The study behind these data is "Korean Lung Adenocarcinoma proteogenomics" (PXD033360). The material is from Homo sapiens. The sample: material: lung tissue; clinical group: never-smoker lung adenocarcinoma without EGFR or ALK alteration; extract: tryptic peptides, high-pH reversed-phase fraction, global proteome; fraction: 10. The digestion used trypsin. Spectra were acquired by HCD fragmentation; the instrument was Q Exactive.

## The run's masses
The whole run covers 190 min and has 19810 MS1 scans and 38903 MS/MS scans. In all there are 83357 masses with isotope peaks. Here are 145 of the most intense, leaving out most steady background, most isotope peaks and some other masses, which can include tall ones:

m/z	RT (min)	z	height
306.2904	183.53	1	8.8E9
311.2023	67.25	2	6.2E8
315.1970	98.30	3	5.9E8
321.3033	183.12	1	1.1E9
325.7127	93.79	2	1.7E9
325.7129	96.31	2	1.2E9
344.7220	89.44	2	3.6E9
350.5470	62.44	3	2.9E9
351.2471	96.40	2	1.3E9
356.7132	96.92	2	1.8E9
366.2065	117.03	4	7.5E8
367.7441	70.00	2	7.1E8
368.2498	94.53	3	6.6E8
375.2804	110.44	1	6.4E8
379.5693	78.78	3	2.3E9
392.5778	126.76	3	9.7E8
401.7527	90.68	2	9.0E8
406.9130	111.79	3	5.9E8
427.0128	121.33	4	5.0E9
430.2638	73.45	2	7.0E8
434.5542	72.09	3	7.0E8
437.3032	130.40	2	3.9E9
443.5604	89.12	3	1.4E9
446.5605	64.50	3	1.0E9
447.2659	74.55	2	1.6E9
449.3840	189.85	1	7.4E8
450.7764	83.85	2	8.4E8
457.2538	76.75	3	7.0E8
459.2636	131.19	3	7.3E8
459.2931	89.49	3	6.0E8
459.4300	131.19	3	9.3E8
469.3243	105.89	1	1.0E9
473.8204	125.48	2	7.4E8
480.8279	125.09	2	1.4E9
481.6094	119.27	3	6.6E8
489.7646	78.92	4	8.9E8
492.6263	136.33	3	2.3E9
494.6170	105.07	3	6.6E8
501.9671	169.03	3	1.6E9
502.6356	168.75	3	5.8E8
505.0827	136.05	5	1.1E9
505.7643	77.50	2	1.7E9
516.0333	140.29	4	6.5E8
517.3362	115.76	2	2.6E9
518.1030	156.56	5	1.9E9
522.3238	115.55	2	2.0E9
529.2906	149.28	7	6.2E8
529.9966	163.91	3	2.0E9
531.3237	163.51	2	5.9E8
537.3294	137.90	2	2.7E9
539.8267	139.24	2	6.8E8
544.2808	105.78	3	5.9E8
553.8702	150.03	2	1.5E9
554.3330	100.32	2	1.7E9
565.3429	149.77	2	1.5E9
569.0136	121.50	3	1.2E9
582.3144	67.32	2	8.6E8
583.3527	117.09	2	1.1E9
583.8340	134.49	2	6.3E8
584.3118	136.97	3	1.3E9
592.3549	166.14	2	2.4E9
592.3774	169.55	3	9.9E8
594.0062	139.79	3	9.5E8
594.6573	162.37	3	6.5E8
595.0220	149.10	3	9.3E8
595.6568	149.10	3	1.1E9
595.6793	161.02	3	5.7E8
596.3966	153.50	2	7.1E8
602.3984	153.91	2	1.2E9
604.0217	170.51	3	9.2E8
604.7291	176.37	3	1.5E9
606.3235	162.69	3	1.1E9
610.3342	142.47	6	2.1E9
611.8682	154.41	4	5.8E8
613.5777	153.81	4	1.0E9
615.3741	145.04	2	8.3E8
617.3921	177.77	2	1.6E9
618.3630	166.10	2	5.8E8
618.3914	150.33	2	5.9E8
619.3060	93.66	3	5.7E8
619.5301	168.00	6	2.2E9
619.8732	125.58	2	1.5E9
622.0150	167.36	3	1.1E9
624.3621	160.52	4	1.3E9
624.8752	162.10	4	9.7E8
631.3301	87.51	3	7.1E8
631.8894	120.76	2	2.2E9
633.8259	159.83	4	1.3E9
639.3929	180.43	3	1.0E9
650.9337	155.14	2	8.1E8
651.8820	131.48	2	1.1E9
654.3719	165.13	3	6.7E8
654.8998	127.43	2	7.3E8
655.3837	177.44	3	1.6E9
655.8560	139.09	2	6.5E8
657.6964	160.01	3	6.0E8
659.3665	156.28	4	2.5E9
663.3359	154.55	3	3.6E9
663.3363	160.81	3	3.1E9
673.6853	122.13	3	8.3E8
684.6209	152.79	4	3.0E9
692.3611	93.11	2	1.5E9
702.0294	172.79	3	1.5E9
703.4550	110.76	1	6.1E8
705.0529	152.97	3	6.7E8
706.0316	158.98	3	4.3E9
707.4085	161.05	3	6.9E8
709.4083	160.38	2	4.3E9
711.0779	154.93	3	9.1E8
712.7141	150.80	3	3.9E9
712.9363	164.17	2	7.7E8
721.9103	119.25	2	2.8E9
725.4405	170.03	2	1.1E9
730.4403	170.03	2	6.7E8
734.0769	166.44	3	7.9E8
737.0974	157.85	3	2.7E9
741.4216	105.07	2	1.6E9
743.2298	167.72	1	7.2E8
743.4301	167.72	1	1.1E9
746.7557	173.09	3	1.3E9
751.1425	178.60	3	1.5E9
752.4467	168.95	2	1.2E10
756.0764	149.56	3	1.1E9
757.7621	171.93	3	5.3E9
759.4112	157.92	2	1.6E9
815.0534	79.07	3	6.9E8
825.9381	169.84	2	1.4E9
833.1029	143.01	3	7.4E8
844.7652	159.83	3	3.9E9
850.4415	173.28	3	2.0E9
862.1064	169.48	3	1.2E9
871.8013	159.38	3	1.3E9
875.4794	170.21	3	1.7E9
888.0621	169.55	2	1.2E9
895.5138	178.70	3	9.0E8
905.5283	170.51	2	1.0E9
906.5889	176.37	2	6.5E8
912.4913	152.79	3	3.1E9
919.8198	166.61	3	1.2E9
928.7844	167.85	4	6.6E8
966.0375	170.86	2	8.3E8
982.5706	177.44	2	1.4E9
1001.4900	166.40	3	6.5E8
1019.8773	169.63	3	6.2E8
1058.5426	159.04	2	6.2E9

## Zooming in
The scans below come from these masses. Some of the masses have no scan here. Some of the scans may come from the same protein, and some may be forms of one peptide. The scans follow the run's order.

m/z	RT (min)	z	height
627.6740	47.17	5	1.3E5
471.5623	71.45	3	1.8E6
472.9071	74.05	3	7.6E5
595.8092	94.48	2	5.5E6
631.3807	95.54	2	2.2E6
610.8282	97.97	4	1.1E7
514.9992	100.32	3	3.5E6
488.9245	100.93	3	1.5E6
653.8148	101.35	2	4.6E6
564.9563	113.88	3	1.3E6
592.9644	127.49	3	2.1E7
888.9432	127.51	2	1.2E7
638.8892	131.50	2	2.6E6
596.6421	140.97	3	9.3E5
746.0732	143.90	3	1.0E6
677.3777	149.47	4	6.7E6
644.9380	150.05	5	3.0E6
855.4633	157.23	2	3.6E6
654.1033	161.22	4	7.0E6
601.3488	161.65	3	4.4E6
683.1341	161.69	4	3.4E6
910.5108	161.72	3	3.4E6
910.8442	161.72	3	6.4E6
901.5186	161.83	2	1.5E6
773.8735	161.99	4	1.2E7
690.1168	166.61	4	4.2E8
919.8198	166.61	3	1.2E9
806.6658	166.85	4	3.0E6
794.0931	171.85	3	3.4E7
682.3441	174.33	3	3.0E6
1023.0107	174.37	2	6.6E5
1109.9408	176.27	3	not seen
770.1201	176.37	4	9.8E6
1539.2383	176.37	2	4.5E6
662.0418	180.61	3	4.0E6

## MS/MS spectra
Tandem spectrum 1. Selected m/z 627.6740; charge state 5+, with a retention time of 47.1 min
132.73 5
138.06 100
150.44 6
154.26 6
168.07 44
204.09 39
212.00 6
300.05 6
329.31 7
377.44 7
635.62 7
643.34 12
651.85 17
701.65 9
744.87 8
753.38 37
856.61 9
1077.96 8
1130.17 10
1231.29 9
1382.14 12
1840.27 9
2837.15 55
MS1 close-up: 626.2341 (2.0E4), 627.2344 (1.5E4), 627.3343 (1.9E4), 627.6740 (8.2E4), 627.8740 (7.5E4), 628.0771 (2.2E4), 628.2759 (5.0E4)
Candidates: no reliable match

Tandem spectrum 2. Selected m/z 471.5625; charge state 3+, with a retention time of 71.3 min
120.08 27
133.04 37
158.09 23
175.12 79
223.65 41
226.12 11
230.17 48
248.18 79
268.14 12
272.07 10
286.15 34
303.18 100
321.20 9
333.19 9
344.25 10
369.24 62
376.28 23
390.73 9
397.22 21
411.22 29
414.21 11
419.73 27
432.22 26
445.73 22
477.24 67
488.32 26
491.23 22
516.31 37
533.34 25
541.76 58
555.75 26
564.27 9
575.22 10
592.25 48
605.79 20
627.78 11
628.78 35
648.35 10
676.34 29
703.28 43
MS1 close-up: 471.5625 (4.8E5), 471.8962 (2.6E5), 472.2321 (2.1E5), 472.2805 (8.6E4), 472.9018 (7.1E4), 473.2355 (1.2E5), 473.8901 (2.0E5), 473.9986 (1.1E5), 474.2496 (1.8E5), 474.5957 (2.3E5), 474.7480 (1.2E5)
Candidates:
#1 [+229.1629]-RFC[+57.0215]QC[+57.0215]EQR: near certain, 99%
Matched peaks:
ion	m/z
y2	303.18
y1	175.12
y4	592.25
tag ion	230.17
y5-NH3	703.28
imm(C(cam))	133.04
b2-NH3	516.31
y2-NH3	286.15
b4++	411.22
b3-NH3	676.34
imm(F)	120.08
b6++	555.75
y3	432.22
b2	533.34
y1-NH3	158.09
b5++	491.23
y3-H2O	414.21
y4-NH3	575.22

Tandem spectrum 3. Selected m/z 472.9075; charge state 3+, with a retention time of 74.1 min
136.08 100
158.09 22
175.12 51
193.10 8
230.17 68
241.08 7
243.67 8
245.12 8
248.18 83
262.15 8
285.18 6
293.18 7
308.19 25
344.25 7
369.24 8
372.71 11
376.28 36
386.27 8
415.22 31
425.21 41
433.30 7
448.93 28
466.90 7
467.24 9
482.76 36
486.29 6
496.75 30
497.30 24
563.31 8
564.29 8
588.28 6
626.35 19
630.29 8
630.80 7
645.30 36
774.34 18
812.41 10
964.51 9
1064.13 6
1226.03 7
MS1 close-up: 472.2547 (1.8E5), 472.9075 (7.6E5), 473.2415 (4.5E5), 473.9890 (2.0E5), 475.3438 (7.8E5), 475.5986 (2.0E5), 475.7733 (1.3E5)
Candidates:
#1 [+229.1629]-RQEEGYYSR: near certain, 99%
Matched peaks:
ion	m/z
imm(Y)	136.08
tag ion	230.17
y1	175.12
y3	425.21
y5	645.30
b5++	415.22
b6++	496.75
b2-NH3	497.30
y1-NH3	158.09
b3-NH3	626.35
y6	774.34
b5-NH3	812.41
p-H2O+++ iso1	467.24
b1	386.27
y2-NH3	245.12
y2	262.15
p-H2O+++	466.90
y4	588.28

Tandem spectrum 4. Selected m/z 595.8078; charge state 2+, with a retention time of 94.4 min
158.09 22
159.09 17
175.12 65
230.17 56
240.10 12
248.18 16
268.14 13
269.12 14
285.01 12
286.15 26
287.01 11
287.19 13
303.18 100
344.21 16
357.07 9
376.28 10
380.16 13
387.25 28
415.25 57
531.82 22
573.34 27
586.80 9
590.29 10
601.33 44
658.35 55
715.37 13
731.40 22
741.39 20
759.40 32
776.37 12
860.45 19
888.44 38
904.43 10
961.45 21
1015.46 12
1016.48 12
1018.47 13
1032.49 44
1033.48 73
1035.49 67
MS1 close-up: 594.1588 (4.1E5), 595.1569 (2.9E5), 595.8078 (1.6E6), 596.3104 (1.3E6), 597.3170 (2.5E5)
Candidates:
#1 [+229.1629]-GGAWGTEQR: near certain, 99%
Matched peaks:
ion	m/z
y2	303.18
y1	175.12
b3	415.25
tag ion	230.17
b5	658.35
b4	601.33
b7	888.44
b6	759.40
a3	387.25
a4	573.34
y2-NH3	286.15
a6	731.40
y1-NH3	158.09
b6-H2O	741.39
a7	860.45
imm(W)	159.09
b2	344.21
b1	287.19
y6	776.37
y8	904.43
y5	590.29
p-H2O++	586.80

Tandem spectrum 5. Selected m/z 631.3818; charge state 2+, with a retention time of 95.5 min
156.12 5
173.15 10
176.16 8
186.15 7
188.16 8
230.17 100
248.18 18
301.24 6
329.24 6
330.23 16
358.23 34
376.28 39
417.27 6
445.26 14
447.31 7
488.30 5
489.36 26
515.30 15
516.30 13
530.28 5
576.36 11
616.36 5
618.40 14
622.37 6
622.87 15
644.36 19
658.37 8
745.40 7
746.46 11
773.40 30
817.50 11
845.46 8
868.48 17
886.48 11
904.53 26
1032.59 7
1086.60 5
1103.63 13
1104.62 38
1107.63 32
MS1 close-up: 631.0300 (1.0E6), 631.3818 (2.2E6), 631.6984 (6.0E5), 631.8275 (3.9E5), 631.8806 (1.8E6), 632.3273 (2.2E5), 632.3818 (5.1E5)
Candidates:
#1 [+229.1629]-QSAQELK[+229.1629]: near certain, 99%
Matched peaks:
ion	m/z
tag ion	230.17
y1	376.28
b1	358.23
b5	773.40
y6	904.53
y2	489.36
b4	644.36
a1	330.23
p-NH3++	622.87
b2	445.26
y3	618.40
b3	516.30
b6	886.48
y5	817.50
y4	746.46
a5	745.40
p-H2O++	622.37
a2	417.27
a3	488.30
a4	616.36

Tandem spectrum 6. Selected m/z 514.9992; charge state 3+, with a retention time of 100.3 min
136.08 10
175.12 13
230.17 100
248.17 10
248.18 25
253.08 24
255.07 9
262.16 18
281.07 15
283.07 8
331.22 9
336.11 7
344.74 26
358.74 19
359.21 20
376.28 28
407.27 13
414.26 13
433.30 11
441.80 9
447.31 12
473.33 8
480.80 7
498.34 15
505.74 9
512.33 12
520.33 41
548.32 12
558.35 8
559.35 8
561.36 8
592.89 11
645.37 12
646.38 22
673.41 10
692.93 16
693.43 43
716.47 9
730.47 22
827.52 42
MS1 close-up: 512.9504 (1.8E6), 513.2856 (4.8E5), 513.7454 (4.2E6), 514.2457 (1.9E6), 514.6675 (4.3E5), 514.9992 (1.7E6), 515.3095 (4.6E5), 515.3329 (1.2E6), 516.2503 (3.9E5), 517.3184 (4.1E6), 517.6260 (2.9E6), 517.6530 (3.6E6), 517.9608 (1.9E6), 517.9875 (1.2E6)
Candidates:
#1 [+229.1629]-EK[+229.1629]PPISGK[+229.1629]: near certain, 99%
Matched peaks:
ion	m/z
tag ion	230.17
y6	827.52
y3	520.33
y1	376.28
y5	730.47
b1	359.21
b2++	358.74
y6++	414.26
b3++	407.27
b5++	512.33
y2	433.30
y7++	592.89
a1	331.22
b2	716.47

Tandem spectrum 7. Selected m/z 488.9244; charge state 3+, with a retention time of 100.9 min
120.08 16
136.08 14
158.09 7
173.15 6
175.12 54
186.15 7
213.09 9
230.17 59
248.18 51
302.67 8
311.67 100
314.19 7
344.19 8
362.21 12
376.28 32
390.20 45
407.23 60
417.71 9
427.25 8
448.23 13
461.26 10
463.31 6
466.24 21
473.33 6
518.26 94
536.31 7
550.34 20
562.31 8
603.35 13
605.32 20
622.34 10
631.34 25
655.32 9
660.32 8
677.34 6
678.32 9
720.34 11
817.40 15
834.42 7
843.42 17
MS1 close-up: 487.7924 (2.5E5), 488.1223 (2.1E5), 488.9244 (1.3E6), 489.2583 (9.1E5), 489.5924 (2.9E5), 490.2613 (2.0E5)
Candidates:
#1 [+229.1629]-C[+57.0215]QLPDGSFRR: near certain, 99%
Matched peaks:
ion	m/z
y5++	311.67
b2	518.26
tag ion	230.17
y1	175.12
b1	390.20
b3	631.34
y5-NH3	605.32
b5	843.42
imm(F)	120.08
y7-NH3	817.40
int. GSFR	448.23
a3	603.35
a1	362.21
y6-NH3	720.34
y5	622.34
y3-NH3	461.26
int. PD	213.09
y7++	417.71
y5-H2O++	302.67
y7	834.42
y1-NH3	158.09
y2-NH3	314.19

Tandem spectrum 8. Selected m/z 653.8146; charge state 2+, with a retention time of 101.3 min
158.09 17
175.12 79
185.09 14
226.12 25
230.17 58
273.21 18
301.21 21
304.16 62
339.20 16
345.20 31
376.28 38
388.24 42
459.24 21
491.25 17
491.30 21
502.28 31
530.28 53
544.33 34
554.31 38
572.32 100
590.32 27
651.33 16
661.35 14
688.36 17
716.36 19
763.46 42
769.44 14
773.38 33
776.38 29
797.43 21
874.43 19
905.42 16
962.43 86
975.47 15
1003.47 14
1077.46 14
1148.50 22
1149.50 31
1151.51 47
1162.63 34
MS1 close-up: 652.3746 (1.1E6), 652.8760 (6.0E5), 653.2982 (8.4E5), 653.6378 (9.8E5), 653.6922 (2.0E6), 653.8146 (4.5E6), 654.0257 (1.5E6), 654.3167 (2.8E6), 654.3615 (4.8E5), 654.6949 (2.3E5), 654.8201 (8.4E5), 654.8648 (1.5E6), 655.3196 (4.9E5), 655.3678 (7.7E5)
Candidates:
#1 [+229.1629]-DGGAWGTEQ[+0.9840]R: near certain, 99%
Matched peaks:
ion	m/z
y9	962.43
y1	175.12
y2	304.16
tag ion	230.17
b4	530.28
b6	773.38
a4	502.28
b1	345.20
b3	459.24
b5	716.36
b7	874.43
a5	688.36
y1-NH3	158.09
y8	905.42
a8	975.47
b8	1003.47

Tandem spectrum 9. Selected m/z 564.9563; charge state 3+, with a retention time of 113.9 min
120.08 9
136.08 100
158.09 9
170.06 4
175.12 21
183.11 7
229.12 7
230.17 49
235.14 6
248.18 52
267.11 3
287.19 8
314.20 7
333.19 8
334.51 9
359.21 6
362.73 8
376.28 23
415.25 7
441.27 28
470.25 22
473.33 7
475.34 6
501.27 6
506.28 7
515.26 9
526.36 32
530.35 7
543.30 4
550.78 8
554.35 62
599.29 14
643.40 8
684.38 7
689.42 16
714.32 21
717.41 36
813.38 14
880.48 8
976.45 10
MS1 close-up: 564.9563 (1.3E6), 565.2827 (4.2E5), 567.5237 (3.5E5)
Candidates:
#1 [+229.1629]-GPGLYYVDEHGTR: near certain, 99%
Matched peaks:
ion	m/z
imm(Y)	136.08
b4	554.35
tag ion	230.17
b5	717.41
a4	526.36
b3	441.27
y4	470.25
y1	175.12
y6	714.32
a5	689.42
y7	813.38
y5	599.29
y8	976.45
y1-NH3	158.09
b6	880.48
y3	333.19
b1	287.19
int. EH	267.11

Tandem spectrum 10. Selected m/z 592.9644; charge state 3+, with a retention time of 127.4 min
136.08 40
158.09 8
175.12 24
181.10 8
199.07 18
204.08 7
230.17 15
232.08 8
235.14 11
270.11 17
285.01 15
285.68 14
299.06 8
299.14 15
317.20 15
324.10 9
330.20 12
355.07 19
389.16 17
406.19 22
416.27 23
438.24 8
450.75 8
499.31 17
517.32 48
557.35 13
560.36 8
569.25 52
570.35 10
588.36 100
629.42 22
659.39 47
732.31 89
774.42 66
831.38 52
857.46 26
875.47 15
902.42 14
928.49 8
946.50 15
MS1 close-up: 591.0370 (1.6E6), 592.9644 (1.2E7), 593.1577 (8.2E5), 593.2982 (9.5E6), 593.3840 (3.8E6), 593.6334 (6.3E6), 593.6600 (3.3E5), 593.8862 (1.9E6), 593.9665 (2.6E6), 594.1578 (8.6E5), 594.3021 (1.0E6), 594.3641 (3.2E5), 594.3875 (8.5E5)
Candidates:
#1 [+229.1629]-SVTAADTAVYYC[+57.0215]AR: near certain, 99%
Matched peaks:
ion	m/z
b4	588.36
y5	732.31
b6	774.42
y6	831.38
y4	569.25
b3	517.32
b5	659.39
imm(Y)	136.08
b7-H2O	857.46
y1	175.12
b2	416.27
y3	406.19
y3-NH3	389.16
b3-H2O	499.31
tag ion	230.17
b7	875.47
b1	317.20
b8	946.50
y7	902.42
b4-H2O	570.35
int. YC[+57.0215]	324.10
b8-H2O	928.49
y1-NH3	158.09
a4	560.36
int. C[+57.0215]A	232.08
int. C[+57.0215]A-CO	204.08

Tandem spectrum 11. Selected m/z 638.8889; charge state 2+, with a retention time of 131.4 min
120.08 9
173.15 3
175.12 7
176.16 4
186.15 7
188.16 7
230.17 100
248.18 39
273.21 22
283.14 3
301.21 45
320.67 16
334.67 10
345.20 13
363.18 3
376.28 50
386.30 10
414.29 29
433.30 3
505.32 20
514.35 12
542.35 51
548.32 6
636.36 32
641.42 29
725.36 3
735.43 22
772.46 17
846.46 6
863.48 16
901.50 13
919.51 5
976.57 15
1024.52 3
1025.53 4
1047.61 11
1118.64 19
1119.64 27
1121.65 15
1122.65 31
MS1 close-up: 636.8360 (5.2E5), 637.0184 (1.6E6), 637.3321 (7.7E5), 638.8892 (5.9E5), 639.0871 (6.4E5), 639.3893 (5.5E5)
Candidates:
#1 [+229.1629]-ALQVMEK[+229.1629]: near certain, 99%
Matched peaks:
ion	m/z
tag ion	230.17
b3	542.35
y1	376.28
b1	301.21
y3	636.36
b4	641.42
b2	414.29
y4	735.43
a1	273.21
y2	505.32
b5	772.46
y5	863.48
y6	976.57
b6	901.50
a3	514.35
a2	386.30
y5-NH3	846.46

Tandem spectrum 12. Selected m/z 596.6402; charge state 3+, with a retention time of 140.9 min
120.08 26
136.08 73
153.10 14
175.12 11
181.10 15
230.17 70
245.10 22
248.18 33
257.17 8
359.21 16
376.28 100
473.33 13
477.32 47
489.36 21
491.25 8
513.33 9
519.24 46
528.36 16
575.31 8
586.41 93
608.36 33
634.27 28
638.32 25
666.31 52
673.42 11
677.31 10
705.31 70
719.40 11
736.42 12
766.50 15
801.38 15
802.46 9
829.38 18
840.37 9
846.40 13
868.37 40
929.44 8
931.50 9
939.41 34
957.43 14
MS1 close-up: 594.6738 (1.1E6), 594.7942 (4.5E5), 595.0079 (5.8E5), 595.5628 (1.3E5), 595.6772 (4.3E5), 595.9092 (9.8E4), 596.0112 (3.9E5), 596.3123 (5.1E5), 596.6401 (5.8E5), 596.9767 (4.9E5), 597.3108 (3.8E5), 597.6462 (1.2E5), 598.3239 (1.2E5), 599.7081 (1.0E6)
Candidates:
#1 [+229.1629]-DC[+57.0215]EAYALQMTK[+229.1629]: near certain, 99%
Matched peaks:
ion	m/z
y1	376.28
imm(Y)	136.08
b4	705.31
tag ion	230.17
y2	477.32
b5	868.37
b6	939.41
y3	608.36
b3	634.27
y4	736.42
y4-NH3	719.40
a4	677.31
a5	840.37

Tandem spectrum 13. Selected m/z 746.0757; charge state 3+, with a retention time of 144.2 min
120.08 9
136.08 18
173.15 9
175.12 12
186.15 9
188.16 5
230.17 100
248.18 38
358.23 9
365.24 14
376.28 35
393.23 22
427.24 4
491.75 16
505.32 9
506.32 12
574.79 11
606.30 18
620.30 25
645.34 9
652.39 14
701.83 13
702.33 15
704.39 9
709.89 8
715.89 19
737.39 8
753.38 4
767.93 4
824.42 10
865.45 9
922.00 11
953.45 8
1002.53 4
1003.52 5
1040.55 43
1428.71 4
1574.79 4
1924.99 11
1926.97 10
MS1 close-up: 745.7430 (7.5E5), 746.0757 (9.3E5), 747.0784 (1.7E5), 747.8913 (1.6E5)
Candidates:
#1 [+229.1629]-YISC[+57.0215]AEC[+57.0215]LK[+229.1629]FEK[+229.1629] via the M+1 peak: near certain, 99%
Matched peaks:
ion	m/z
tag ion	230.17
y1	376.28
b1	393.23
imm(Y)	136.08
y3	652.39
a1	365.24
b2	506.32
y11++	922.00
b5	824.42
y2	505.32
imm(F)	120.08
y10++	865.45
b6	953.45
b4	753.38

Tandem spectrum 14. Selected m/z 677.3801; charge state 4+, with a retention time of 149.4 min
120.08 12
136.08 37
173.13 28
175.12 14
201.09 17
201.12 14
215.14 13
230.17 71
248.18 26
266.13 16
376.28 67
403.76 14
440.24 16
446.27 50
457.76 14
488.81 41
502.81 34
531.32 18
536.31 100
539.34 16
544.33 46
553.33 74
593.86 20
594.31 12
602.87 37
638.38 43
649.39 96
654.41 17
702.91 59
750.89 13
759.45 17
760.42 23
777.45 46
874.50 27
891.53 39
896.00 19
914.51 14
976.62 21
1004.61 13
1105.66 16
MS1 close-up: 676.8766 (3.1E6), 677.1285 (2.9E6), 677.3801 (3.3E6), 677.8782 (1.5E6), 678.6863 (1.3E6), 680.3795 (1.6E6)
Candidates:
#1 [+229.1629]-RLATYGITVAELTGDHQLC[+57.0215]K[+229.1629] via the M+2 peak: near certain, 99%
Matched peaks:
ion	m/z
y2	536.31
y3	649.39
b8++	553.33
tag ion	230.17
y1	376.28
b11++	702.91
b6++	446.27
b8-H2O++	544.33
y4	777.45
b10++	638.38
b6	891.53
b9++	602.87
imm(Y)	136.08
b7++	502.81
int. TV-CO	173.13
b6-NH3	874.50
y4-NH3	760.42
a7	976.62
b9-H2O++	593.86
b15++	896.00
int. AE	201.09
b4-NH3	654.41
b12++	759.45
b8	1105.66
int. HQ	266.13
int. TV	201.12
y5	914.51
y5++	457.76
b7	1004.61
int. IT	215.14
y11++	750.89
y8++	594.31

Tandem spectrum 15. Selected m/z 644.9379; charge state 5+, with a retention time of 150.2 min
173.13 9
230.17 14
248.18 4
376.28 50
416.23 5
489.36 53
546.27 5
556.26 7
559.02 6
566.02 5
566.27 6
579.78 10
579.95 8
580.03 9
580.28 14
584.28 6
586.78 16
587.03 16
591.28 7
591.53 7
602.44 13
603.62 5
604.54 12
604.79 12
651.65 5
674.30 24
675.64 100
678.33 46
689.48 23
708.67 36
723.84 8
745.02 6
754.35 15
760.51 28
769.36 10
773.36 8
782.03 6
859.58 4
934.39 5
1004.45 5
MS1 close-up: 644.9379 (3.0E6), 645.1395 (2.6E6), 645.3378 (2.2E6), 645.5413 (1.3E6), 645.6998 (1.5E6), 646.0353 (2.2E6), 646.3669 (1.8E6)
Candidates:
#1 [+229.1629]-DAFDAGERPSFDRDTDVHTVASLLK[+229.1629]: near certain, 99%
Matched peaks:
ion	m/z
b16+++	675.64
y2	489.36
y1	376.28
b4	678.33
b17+++	708.67
y5	760.51
y4	689.48
b18+++	754.35
tag ion	230.17
y3	602.44
b12++	769.36
b8++	546.27
b2	416.23
b16-NH3++	1004.45
b14+++	603.62
y6	859.58

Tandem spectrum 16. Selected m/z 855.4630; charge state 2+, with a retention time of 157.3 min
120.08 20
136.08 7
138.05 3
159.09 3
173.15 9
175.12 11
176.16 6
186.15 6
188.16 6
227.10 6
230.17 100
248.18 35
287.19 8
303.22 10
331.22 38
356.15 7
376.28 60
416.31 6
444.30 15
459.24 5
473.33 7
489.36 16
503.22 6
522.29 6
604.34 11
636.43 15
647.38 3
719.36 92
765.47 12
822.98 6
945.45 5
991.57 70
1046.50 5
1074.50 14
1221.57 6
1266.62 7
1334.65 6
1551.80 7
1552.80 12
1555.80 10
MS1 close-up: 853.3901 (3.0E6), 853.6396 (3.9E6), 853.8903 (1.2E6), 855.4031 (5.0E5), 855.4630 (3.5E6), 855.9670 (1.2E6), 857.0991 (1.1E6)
Candidates:
#1 [+229.1629]-TIC[+57.0215]DPEEFLK[+229.1629]: near certain, 99%
Matched peaks:
ion	m/z
tag ion	230.17
b4	719.36
y6	991.57
y1	376.28
b1	331.22
imm(F)	120.08
y2	489.36
y3	636.43
b2	444.30
b7	1074.50
y4	765.47
b3	604.34
a1	303.22
int. PEE	356.15
y8	1266.62
b8	1221.57
a2	416.31
int. PE	227.10
b9	1334.65
int. PEEF	503.22
a7	1046.50
b6	945.45

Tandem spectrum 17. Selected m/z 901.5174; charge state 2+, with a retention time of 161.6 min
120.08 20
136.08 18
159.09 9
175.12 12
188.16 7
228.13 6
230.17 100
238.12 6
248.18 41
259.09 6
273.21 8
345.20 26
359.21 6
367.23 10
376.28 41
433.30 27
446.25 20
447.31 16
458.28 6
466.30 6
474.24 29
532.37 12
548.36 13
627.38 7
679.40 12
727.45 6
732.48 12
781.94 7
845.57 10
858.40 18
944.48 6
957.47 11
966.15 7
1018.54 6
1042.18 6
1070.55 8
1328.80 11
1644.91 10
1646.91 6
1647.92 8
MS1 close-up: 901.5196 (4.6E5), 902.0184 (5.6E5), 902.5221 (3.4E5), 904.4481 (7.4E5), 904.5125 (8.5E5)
Candidates:
#1 [+229.1629]-DEPTGEVLSLVGK[+229.1629]: near certain, 99%
Matched peaks:
ion	m/z
tag ion	230.17
y1	376.28
b2	474.24
y2	433.30
b1	345.20
a2	446.25
b6	858.40
y3	532.37
y5	732.48
b7	957.47
y11	1328.80
y6	845.57
b8	1070.55

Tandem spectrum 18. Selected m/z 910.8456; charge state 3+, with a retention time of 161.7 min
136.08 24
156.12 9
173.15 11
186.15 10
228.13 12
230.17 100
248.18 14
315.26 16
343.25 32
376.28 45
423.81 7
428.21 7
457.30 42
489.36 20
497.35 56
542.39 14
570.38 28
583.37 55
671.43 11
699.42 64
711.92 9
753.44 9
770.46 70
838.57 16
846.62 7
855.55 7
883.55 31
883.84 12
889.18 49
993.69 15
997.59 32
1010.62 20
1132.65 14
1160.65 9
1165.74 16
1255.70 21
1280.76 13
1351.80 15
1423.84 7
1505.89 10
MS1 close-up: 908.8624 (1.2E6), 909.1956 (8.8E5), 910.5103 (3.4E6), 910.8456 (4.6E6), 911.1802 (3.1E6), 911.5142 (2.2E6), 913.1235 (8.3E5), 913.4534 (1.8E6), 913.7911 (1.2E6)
Candidates:
#1 [+229.1629]-LNLEAINYM[+15.9949]AADGDFK[+229.1629]IK[+229.1629] via the M+1 peak: near certain, 99%
Matched peaks:
ion	m/z
tag ion	230.17
b5	770.46
b4	699.42
y4++	497.35
y6++	583.37
p-CH4SO+++	889.18
y1	376.28
b2	457.30
b7	997.59
b1	343.25
b6	883.55
b3	570.38
imm(Y)	136.08
y2	489.36
a1	315.26
y6	1165.74
y4	993.69
y8	1351.80
a8	1132.65
a3	542.39
y7	1280.76
int. NL	228.13
a4	671.43
b8	1160.65
y9++	711.92
b5-NH3	753.44
y3++	423.81
int. NLEA	428.21
y3	846.62
a6	855.55

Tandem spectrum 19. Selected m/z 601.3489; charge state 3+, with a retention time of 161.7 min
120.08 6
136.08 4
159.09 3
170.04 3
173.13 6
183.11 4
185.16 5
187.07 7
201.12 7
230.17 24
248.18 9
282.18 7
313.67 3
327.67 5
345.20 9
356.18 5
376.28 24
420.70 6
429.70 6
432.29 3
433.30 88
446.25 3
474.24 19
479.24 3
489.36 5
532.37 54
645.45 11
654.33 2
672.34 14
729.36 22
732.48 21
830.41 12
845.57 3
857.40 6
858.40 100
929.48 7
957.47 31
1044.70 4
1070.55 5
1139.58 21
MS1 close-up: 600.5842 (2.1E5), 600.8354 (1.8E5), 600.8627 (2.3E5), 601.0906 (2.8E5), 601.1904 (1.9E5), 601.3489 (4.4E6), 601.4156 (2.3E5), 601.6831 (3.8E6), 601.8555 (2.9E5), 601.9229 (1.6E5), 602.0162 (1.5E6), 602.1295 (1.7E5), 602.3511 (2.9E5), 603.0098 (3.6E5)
The same neutral mass as scan 17, in a different charge state and at about the same time. The peaks in common include that scan's b6, b7, b8, y1, y2, y3, y5 and y6.
Candidates:
#1 [+229.1629]-DEPTGEVLSLVGK[+229.1629]: near certain, 99%
Matched peaks:
ion	m/z
b6	858.40
y2	433.30
y3	532.37
b7	957.47
tag ion	230.17
y1	376.28
b5	729.36
b9-H2O	1139.58
y5	732.48
b2	474.24
b4	672.34
a6	830.41
y4	645.45
b1	345.20
int. GE	187.07
int. LS	201.12
a7	929.48
int. LS-CO	173.13
b8	1070.55
int. LS-H2O	183.11
a2	446.25
y6	845.57
b4-H2O	654.33

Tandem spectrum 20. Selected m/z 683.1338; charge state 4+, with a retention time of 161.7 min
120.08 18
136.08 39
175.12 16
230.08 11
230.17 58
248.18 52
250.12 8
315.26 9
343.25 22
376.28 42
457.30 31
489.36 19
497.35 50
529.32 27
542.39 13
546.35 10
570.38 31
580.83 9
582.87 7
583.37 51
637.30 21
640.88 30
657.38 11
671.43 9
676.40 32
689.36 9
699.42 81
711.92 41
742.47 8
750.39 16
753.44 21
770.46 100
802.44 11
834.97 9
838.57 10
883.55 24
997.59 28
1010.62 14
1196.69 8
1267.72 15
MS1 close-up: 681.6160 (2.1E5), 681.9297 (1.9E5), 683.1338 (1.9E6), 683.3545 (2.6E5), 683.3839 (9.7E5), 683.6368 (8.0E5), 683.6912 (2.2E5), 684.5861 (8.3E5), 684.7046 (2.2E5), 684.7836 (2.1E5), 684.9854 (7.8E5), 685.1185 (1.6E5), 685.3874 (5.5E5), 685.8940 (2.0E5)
Candidates:
#1 [+229.1629]-LNLEAINYM[+15.9949]AADGDFK[+229.1629]IK[+229.1629]: near certain, 99%
Matched peaks:
ion	m/z
b5	770.46
b4	699.42
tag ion	230.17
y6++	583.37
y4++	497.35
y1	376.28
y9++	711.92
imm(Y)	136.08
y8++	676.40
b3	570.38
b2	457.30
y7++	640.88
b7	997.59
b6	883.55
b1	343.25
b5-NH3	753.44
y2	489.36
imm(F)	120.08
a3	542.39
y5-NH3++	546.35
a4	671.43
a1	315.26
a5	742.47

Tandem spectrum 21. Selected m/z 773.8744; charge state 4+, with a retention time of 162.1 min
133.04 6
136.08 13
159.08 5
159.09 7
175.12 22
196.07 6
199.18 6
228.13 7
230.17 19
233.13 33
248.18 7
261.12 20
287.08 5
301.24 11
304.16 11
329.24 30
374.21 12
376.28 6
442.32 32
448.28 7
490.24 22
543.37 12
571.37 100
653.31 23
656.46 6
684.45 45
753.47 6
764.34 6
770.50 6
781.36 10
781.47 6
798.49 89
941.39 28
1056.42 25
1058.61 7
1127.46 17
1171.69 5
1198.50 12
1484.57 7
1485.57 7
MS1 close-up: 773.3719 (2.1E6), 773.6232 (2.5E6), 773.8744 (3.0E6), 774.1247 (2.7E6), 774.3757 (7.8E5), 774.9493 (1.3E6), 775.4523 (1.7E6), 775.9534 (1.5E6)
Candidates:
#1 [+229.1629]-VIEINPYLLGTM[+15.9949]SGC[+57.0215]AADC[+57.0215]QYWER via the M+1 peak: very likely, 90%
Matched peaks:
ion	m/z
b3	571.37
b5	798.49
b4	684.45
int. PY-CO	233.13
b2	442.32
b1	329.24
y6	941.39
y7	1056.42
y4	653.31
y1	175.12
y3	490.24
int. PY	261.12
tag ion	230.17
y8	1127.46
imm(Y)	136.08
a3	543.37
y9	1198.50
int. PYL	374.21
a1	301.24
y2	304.16
y5	781.36
b7	1058.61
y12-H2O iso1	1485.57
imm(W)	159.09
int. IN	228.13
y12-H2O	1484.57
a4	656.46
a5	770.50
b5-NH3	781.47
imm(C(cam))	133.04
y5-NH3	764.34
b8	1171.69
int. GT	159.08

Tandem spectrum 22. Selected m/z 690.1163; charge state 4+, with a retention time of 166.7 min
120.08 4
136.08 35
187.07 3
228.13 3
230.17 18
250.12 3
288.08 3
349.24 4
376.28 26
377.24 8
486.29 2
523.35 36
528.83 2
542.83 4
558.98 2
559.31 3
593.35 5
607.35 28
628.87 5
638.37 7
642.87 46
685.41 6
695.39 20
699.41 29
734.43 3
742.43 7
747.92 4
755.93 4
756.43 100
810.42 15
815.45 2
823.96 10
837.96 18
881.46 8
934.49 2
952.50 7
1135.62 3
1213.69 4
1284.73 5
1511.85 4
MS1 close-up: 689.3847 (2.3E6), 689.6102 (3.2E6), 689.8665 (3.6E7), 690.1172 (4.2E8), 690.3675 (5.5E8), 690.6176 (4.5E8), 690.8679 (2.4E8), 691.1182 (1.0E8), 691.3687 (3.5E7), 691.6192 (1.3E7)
Candidates:
#1 [+229.1629]-FPNRLNLEAINYMAADGDFK[+229.1629]: near certain, 99%
Matched peaks:
ion	m/z
b11++	756.43
b9++	642.87
y2	523.35
imm(Y)	136.08
b10++	699.41
b8++	607.35
y1	376.28
y4	695.39
b12++	837.96
tag ion	230.17
y5	810.42
y6	881.46
b1	377.24
y7	952.50
y3	638.37
b9	1284.73
b11-NH3++	747.92
b11	1511.85
b8	1213.69
imm(F)	120.08
a1	349.24
b7++	542.83
int. DGD	288.08
int. LN	228.13
int. AD	187.07
y7-H2O	934.49
b6++	486.29

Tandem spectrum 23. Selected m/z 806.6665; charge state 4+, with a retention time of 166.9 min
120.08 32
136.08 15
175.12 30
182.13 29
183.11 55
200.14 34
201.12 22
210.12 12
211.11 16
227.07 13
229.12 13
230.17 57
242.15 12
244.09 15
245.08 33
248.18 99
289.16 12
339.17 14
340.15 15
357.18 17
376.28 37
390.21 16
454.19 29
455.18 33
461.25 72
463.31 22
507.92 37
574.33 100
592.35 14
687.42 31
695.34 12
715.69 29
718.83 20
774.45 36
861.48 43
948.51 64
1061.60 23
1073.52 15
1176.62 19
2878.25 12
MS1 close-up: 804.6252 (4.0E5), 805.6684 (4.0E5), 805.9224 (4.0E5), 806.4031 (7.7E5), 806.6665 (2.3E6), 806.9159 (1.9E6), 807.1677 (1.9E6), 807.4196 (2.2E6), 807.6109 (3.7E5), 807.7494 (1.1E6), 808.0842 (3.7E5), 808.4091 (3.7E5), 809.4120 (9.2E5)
Candidates:
#1 [+229.1629]-QVEDLQATFSSIHSFQDLSSSILAQSR: very likely, 90%
Matched peaks:
ion	m/z
y5	574.33
y4	461.25
y9	948.51
tag ion	230.17
y8	861.48
y7	774.45
imm(F)	120.08
y6	687.42
y1	175.12
y10	1061.60
y11	1176.62
int. DLQ	357.18
y3	390.21
b17-NH3++	1073.52

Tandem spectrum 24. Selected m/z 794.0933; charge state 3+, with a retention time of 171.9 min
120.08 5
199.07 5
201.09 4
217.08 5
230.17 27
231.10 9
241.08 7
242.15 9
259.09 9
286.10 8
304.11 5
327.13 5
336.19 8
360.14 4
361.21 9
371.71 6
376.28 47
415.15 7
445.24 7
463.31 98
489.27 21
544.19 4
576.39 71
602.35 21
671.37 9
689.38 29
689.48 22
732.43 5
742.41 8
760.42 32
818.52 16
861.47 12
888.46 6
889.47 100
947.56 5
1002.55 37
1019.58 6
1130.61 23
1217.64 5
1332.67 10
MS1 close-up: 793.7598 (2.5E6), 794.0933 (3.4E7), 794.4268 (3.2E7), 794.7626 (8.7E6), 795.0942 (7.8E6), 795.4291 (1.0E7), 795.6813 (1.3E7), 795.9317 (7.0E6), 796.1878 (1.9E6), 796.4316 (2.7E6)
Candidates:
#1 [+229.1629]-MQLSAELQSDTEEILSK[+229.1629]: near certain, 99%
Matched peaks:
ion	m/z
b6	889.47
y2	463.31
y3	576.39
y1	376.28
b7	1002.55
b5	760.42
b4	689.38
tag ion	230.17
b8	1130.61
y4	689.48
b3	602.35
b2	489.27
y5	818.52
a6	861.47
b10	1332.67
int. QL	242.15
int. EE	259.09
b4-H2O	671.37
int. TE	231.10
b1	361.21
int. SDT-H2O	286.10
b5-H2O	742.41
int. EE-H2O	241.08
int. SDT	304.11
b9	1217.64
int. DT	217.08
a5	732.43
y6	947.56
int. DT-H2O	199.07
int. TEE	360.14
int. AE	201.09

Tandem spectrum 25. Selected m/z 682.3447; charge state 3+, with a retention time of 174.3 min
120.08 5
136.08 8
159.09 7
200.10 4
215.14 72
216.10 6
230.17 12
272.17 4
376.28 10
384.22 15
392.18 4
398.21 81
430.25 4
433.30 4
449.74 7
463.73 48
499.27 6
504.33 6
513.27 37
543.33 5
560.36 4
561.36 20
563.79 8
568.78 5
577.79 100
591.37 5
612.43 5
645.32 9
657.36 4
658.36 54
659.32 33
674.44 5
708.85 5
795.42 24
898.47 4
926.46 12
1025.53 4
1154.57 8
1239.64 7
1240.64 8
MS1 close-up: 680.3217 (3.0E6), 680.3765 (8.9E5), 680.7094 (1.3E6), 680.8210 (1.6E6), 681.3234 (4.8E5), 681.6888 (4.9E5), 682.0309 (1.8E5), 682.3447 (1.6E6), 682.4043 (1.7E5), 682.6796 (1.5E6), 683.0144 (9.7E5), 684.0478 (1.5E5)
Candidates:
#1 [+229.1629]-EALDHMVEYVAQNTPV: near certain, 99%
Matched peaks:
ion	m/z
b8++	577.79
b5++	398.21
y2	215.14
b4	658.36
b6++	463.73
b7++	513.27
b9++	659.32
b5	795.42
b6	926.46
tag ion	230.17
imm(Y)	136.08
b8	1154.57
int. NT	216.10
b10++	708.85
b3	543.33
b8-H2O++	568.78
b7	1025.53
int. VEY	392.18
a6	898.47
int. AQ	200.10
b2	430.25

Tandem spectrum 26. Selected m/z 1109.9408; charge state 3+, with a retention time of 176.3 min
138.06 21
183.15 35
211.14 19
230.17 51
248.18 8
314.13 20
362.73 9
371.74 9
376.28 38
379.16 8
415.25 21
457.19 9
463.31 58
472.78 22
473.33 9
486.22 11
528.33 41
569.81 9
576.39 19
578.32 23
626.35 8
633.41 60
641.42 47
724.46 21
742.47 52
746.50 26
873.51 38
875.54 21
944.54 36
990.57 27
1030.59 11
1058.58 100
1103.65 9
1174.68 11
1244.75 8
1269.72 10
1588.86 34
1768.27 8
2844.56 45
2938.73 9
Candidates:
#1 [+229.1629]-GQILTMANPIIGNGGAPDTTALDELGLSK[+229.1629] via the M+2 peak: likely, 65%
#2 [+229.1629]-GQILTMANPIIGN[+0.9840]GGAPDTTALDELGLSK[+229.1629] via the M+1 peak: long shot, 30%
The 1 Da shift has two readings: isotope or deamidation.
Matched peaks for the leading candidate:
ion	m/z
b8	1058.58
y4	633.41
y2	463.31
b5	742.47
tag ion	230.17
b4	641.42
b3	528.33
b6	873.51
y1	376.28
b7	944.54
int. PI-CO	183.15
y13	1588.86
y7	990.57
y5	746.50
b5-H2O	724.46
b2	415.25
y6	875.54
int. PDT	314.13
int. PI	211.14
y3	576.39
a8	1030.59
int. PDTTA	486.22
y9	1174.68
y8	1103.65

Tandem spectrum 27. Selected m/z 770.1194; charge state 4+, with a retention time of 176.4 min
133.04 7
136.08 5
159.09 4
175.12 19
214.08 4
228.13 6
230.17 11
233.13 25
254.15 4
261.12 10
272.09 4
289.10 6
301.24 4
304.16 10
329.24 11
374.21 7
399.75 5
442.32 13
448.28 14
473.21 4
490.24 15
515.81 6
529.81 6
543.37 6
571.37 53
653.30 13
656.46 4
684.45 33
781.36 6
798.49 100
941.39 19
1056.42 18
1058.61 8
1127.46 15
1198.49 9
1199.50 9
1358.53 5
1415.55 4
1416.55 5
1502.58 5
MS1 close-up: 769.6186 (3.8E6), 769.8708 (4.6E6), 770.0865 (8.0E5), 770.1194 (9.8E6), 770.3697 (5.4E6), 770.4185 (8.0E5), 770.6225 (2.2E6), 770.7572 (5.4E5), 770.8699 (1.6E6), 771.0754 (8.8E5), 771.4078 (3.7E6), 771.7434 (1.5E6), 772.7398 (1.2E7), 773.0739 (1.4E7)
Candidates:
#1 [+229.1629]-VIEINPYLLGTMSGC[+57.0215]AADC[+57.0215]QYWER via the M+2 peak: near certain, 99%
Matched peaks:
ion	m/z
b5	798.49
b3	571.37
b4	684.45
int. PY-CO	233.13
y6	941.39
y1	175.12
y7	1056.42
y3	490.24
y8	1127.46
y4	653.30
b2	442.32
b1	329.24
tag ion	230.17
y2	304.16
int. PY	261.12
y9 iso1	1199.50
y9	1198.49
b7	1058.61
imm(C(cam))	133.04
int. PYL	374.21
int. IN	228.13
int. C[+57.0215]Q	289.10
y5	781.36
a3	543.37
imm(Y)	136.08
y12	1502.58
y11 iso1	1416.55
y10	1358.53
y11	1415.55
a1	301.24
y3-NH3	473.21
imm(W)	159.09
a4	656.46

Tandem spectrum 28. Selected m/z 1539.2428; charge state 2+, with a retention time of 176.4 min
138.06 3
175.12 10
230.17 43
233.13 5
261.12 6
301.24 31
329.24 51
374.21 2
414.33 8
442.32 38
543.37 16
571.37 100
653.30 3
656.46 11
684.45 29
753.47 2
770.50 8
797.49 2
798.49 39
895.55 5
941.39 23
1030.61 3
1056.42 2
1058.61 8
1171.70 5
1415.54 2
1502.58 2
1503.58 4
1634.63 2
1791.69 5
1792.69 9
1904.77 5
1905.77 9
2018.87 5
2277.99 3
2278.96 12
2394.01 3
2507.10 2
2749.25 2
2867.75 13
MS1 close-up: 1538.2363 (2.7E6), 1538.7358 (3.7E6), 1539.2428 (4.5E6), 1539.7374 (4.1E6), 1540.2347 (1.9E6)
Candidates:
#1 [+229.1629]-VIEINPYLLGTMSGC[+57.0215]AADC[+57.0215]QYWER via the M+2 peak: near certain, 99%
Matched peaks:
ion	m/z
b3	571.37
b1	329.24
tag ion	230.17
b5	798.49
b2	442.32
a1	301.24
b4	684.45
y6	941.39
a3	543.37
a4	656.46
y1	175.12
y16 iso1	1905.77
y15 iso1	1792.69
b7	1058.61
a5	770.50
a2	414.33
int. PY	261.12
b8	1171.70
y15	1791.69
b6	895.55
y16	1904.77
int. PY-CO	233.13
y12 iso1	1503.58
y19	2277.99
a7	1030.61
y4	653.30
y12	1502.58
y7	1056.42
y11	1415.54
int. PYL	374.21

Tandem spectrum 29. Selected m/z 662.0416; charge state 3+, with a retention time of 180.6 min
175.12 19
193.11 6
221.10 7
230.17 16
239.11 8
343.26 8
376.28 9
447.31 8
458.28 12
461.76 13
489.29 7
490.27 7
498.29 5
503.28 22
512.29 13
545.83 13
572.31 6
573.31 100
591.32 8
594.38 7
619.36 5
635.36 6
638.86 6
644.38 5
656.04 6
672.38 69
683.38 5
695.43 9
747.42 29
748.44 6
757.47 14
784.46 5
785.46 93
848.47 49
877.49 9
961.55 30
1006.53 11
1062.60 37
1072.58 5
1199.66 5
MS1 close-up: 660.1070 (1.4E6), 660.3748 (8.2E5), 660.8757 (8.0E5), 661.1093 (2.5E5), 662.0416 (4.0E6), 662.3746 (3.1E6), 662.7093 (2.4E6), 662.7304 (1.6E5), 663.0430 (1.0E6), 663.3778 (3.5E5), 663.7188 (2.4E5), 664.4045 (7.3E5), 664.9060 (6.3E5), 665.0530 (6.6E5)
Candidates:
#1 [+229.1629]-IDDVLHTLTGAMSLLR: near certain, 99%
Matched peaks:
ion	m/z
b3	573.31
b5	785.46
b4	672.38
y8	848.47
y10	1062.60
y9	961.55
y7	747.42
b7-H2O++	503.28
y1	175.12
tag ion	230.17
a5	757.47
b7++	512.29
b6++	461.76
b2	458.28
int. HT	239.11
y11-H2O++	591.32
b1	343.26
int. HT-H2O	221.10
p-H2O+++	656.04
b10-H2O++	638.86
y5	619.36
a4	644.38
y11	1199.66
b11++	683.38

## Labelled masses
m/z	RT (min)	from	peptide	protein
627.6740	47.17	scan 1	no label	-
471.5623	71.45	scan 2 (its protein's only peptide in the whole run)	[+229.1629]-RFC[+57.0215]QC[+57.0215]EQR	ITPKC (rests on one peptide)
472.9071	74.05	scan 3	[+229.1629]-RQEEGYYSR	AFDN
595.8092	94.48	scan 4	[+229.1629]-GGAWGTEQR	LGALS1
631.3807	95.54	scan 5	[+229.1629]-QSAQELK[+229.1629]	MAPKAP1
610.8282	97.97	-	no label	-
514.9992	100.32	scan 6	[+229.1629]-EK[+229.1629]PPISGK[+229.1629]	MAPKAP1
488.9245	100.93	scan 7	[+229.1629]-C[+57.0215]QLPDGSFRR	SNRNP200
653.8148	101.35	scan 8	[+229.1629]-DGGAWGTEQ[+0.9840]R	LGALS1
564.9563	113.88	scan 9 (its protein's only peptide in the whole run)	[+229.1629]-GPGLYYVDEHGTR	PSMB8 (rests on one peptide)
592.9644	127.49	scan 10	[+229.1629]-SVTAADTAVYYC[+57.0215]AR	IGHV4-34 (or a close relative)
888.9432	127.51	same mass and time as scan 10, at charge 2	[+229.1629]-SVTAADTAVYYC[+57.0215]AR	IGHV4-34 (or a close relative)
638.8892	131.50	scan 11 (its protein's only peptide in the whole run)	[+229.1629]-ALQVMEK[+229.1629]	MRPS27 (rests on one peptide)
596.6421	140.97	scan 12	[+229.1629]-DC[+57.0215]EAYALQMTK[+229.1629]	MTREX
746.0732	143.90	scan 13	[+229.1629]-YISC[+57.0215]AEC[+57.0215]LK[+229.1629]FEK[+229.1629] via the M+1 peak	ITGB2
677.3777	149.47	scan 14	[+229.1629]-RLATYGITVAELTGDHQLC[+57.0215]K[+229.1629] via the M+2 peak	SNRNP200
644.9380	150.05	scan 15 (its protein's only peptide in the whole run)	[+229.1629]-DAFDAGERPSFDRDTDVHTVASLLK[+229.1629]	ARHGAP25 (rests on one peptide)
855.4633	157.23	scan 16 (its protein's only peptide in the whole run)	[+229.1629]-TIC[+57.0215]DPEEFLK[+229.1629]	ARHGEF6 (rests on one peptide)
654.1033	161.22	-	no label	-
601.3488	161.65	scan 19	[+229.1629]-DEPTGEVLSLVGK[+229.1629]	SNRNP200
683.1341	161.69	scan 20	[+229.1629]-LNLEAINYM[+15.9949]AADGDFK[+229.1629]IK[+229.1629]	LGALS1
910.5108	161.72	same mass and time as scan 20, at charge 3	[+229.1629]-LNLEAINYM[+15.9949]AADGDFK[+229.1629]IK[+229.1629]	LGALS1
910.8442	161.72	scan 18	[+229.1629]-LNLEAINYM[+15.9949]AADGDFK[+229.1629]IK[+229.1629] via the M+1 peak	LGALS1
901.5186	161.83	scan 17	[+229.1629]-DEPTGEVLSLVGK[+229.1629]	SNRNP200
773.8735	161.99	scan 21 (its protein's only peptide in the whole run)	[+229.1629]-VIEINPYLLGTM[+15.9949]SGC[+57.0215]AADC[+57.0215]QYWER via the M+1 peak	PSMB8 (rests on one peptide)
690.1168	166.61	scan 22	[+229.1629]-FPNRLNLEAINYMAADGDFK[+229.1629]	LGALS1
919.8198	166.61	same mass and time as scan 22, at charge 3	[+229.1629]-FPNRLNLEAINYMAADGDFK[+229.1629]	LGALS1
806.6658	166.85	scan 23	[+229.1629]-QVEDLQATFSSIHSFQDLSSSILAQSR	PLIN3
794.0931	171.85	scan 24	[+229.1629]-MQLSAELQSDTEEILSK[+229.1629]	SNRNP200
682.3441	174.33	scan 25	[+229.1629]-EALDHMVEYVAQNTPV	PLIN3
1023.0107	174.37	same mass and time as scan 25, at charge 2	[+229.1629]-EALDHMVEYVAQNTPV	PLIN3
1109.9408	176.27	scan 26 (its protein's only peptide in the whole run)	[+229.1629]-GQILTMANPIIGNGGAPDTTALDELGLSK[+229.1629] via the M+2 peak (uncertain)	CPS1 (rests on one peptide)
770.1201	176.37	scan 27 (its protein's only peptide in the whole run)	[+229.1629]-VIEINPYLLGTMSGC[+57.0215]AADC[+57.0215]QYWER via the M+2 peak	PSMB8 (rests on one peptide)
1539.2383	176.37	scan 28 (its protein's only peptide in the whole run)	[+229.1629]-VIEINPYLLGTMSGC[+57.0215]AADC[+57.0215]QYWER via the M+2 peak	PSMB8 (rests on one peptide)
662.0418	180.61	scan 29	[+229.1629]-IDDVLHTLTGAMSLLR	AFDN

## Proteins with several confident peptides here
- Scans 3 and 29: 2 peptides of Afadin (AFDN, P55196). These scans cover residues 759-774 and 1651-1659 of its 1824 residues.
- Scans 4, 8, 18, 20 and 22: 4 peptides of Galectin-1 (LGALS1, P09382). These scans cover residues 65-74 and 109-130 of its 135 residues.
- Scans 5 and 6: 2 peptides of Target of rapamycin complex 2 subunit MAPKAP1 (MAPKAP1, Q9BPZ7). These scans cover residues 115-121 and 131-138 of its 522 residues.
- Scans 7, 14, 17, 19 and 24: 4 peptides of U5 small nuclear ribonucleoprotein 200 kDa helicase (SNRNP200, O75643). These scans cover residues 34-46, 428-437, 558-577 and 1902-1918 of its 2136 residues.
- Scans 9, 21, 27 and 28: 2 peptides of Proteasome subunit beta type-8 (PSMB8, P28062). These scans cover residues 106-129 and 180-192 of its 276 residues.
- Scans 23 and 25: 2 peptides of Perilipin-3 (PLIN3, O60664). These scans cover residues 365-391 and 399-414 of its 434 residues.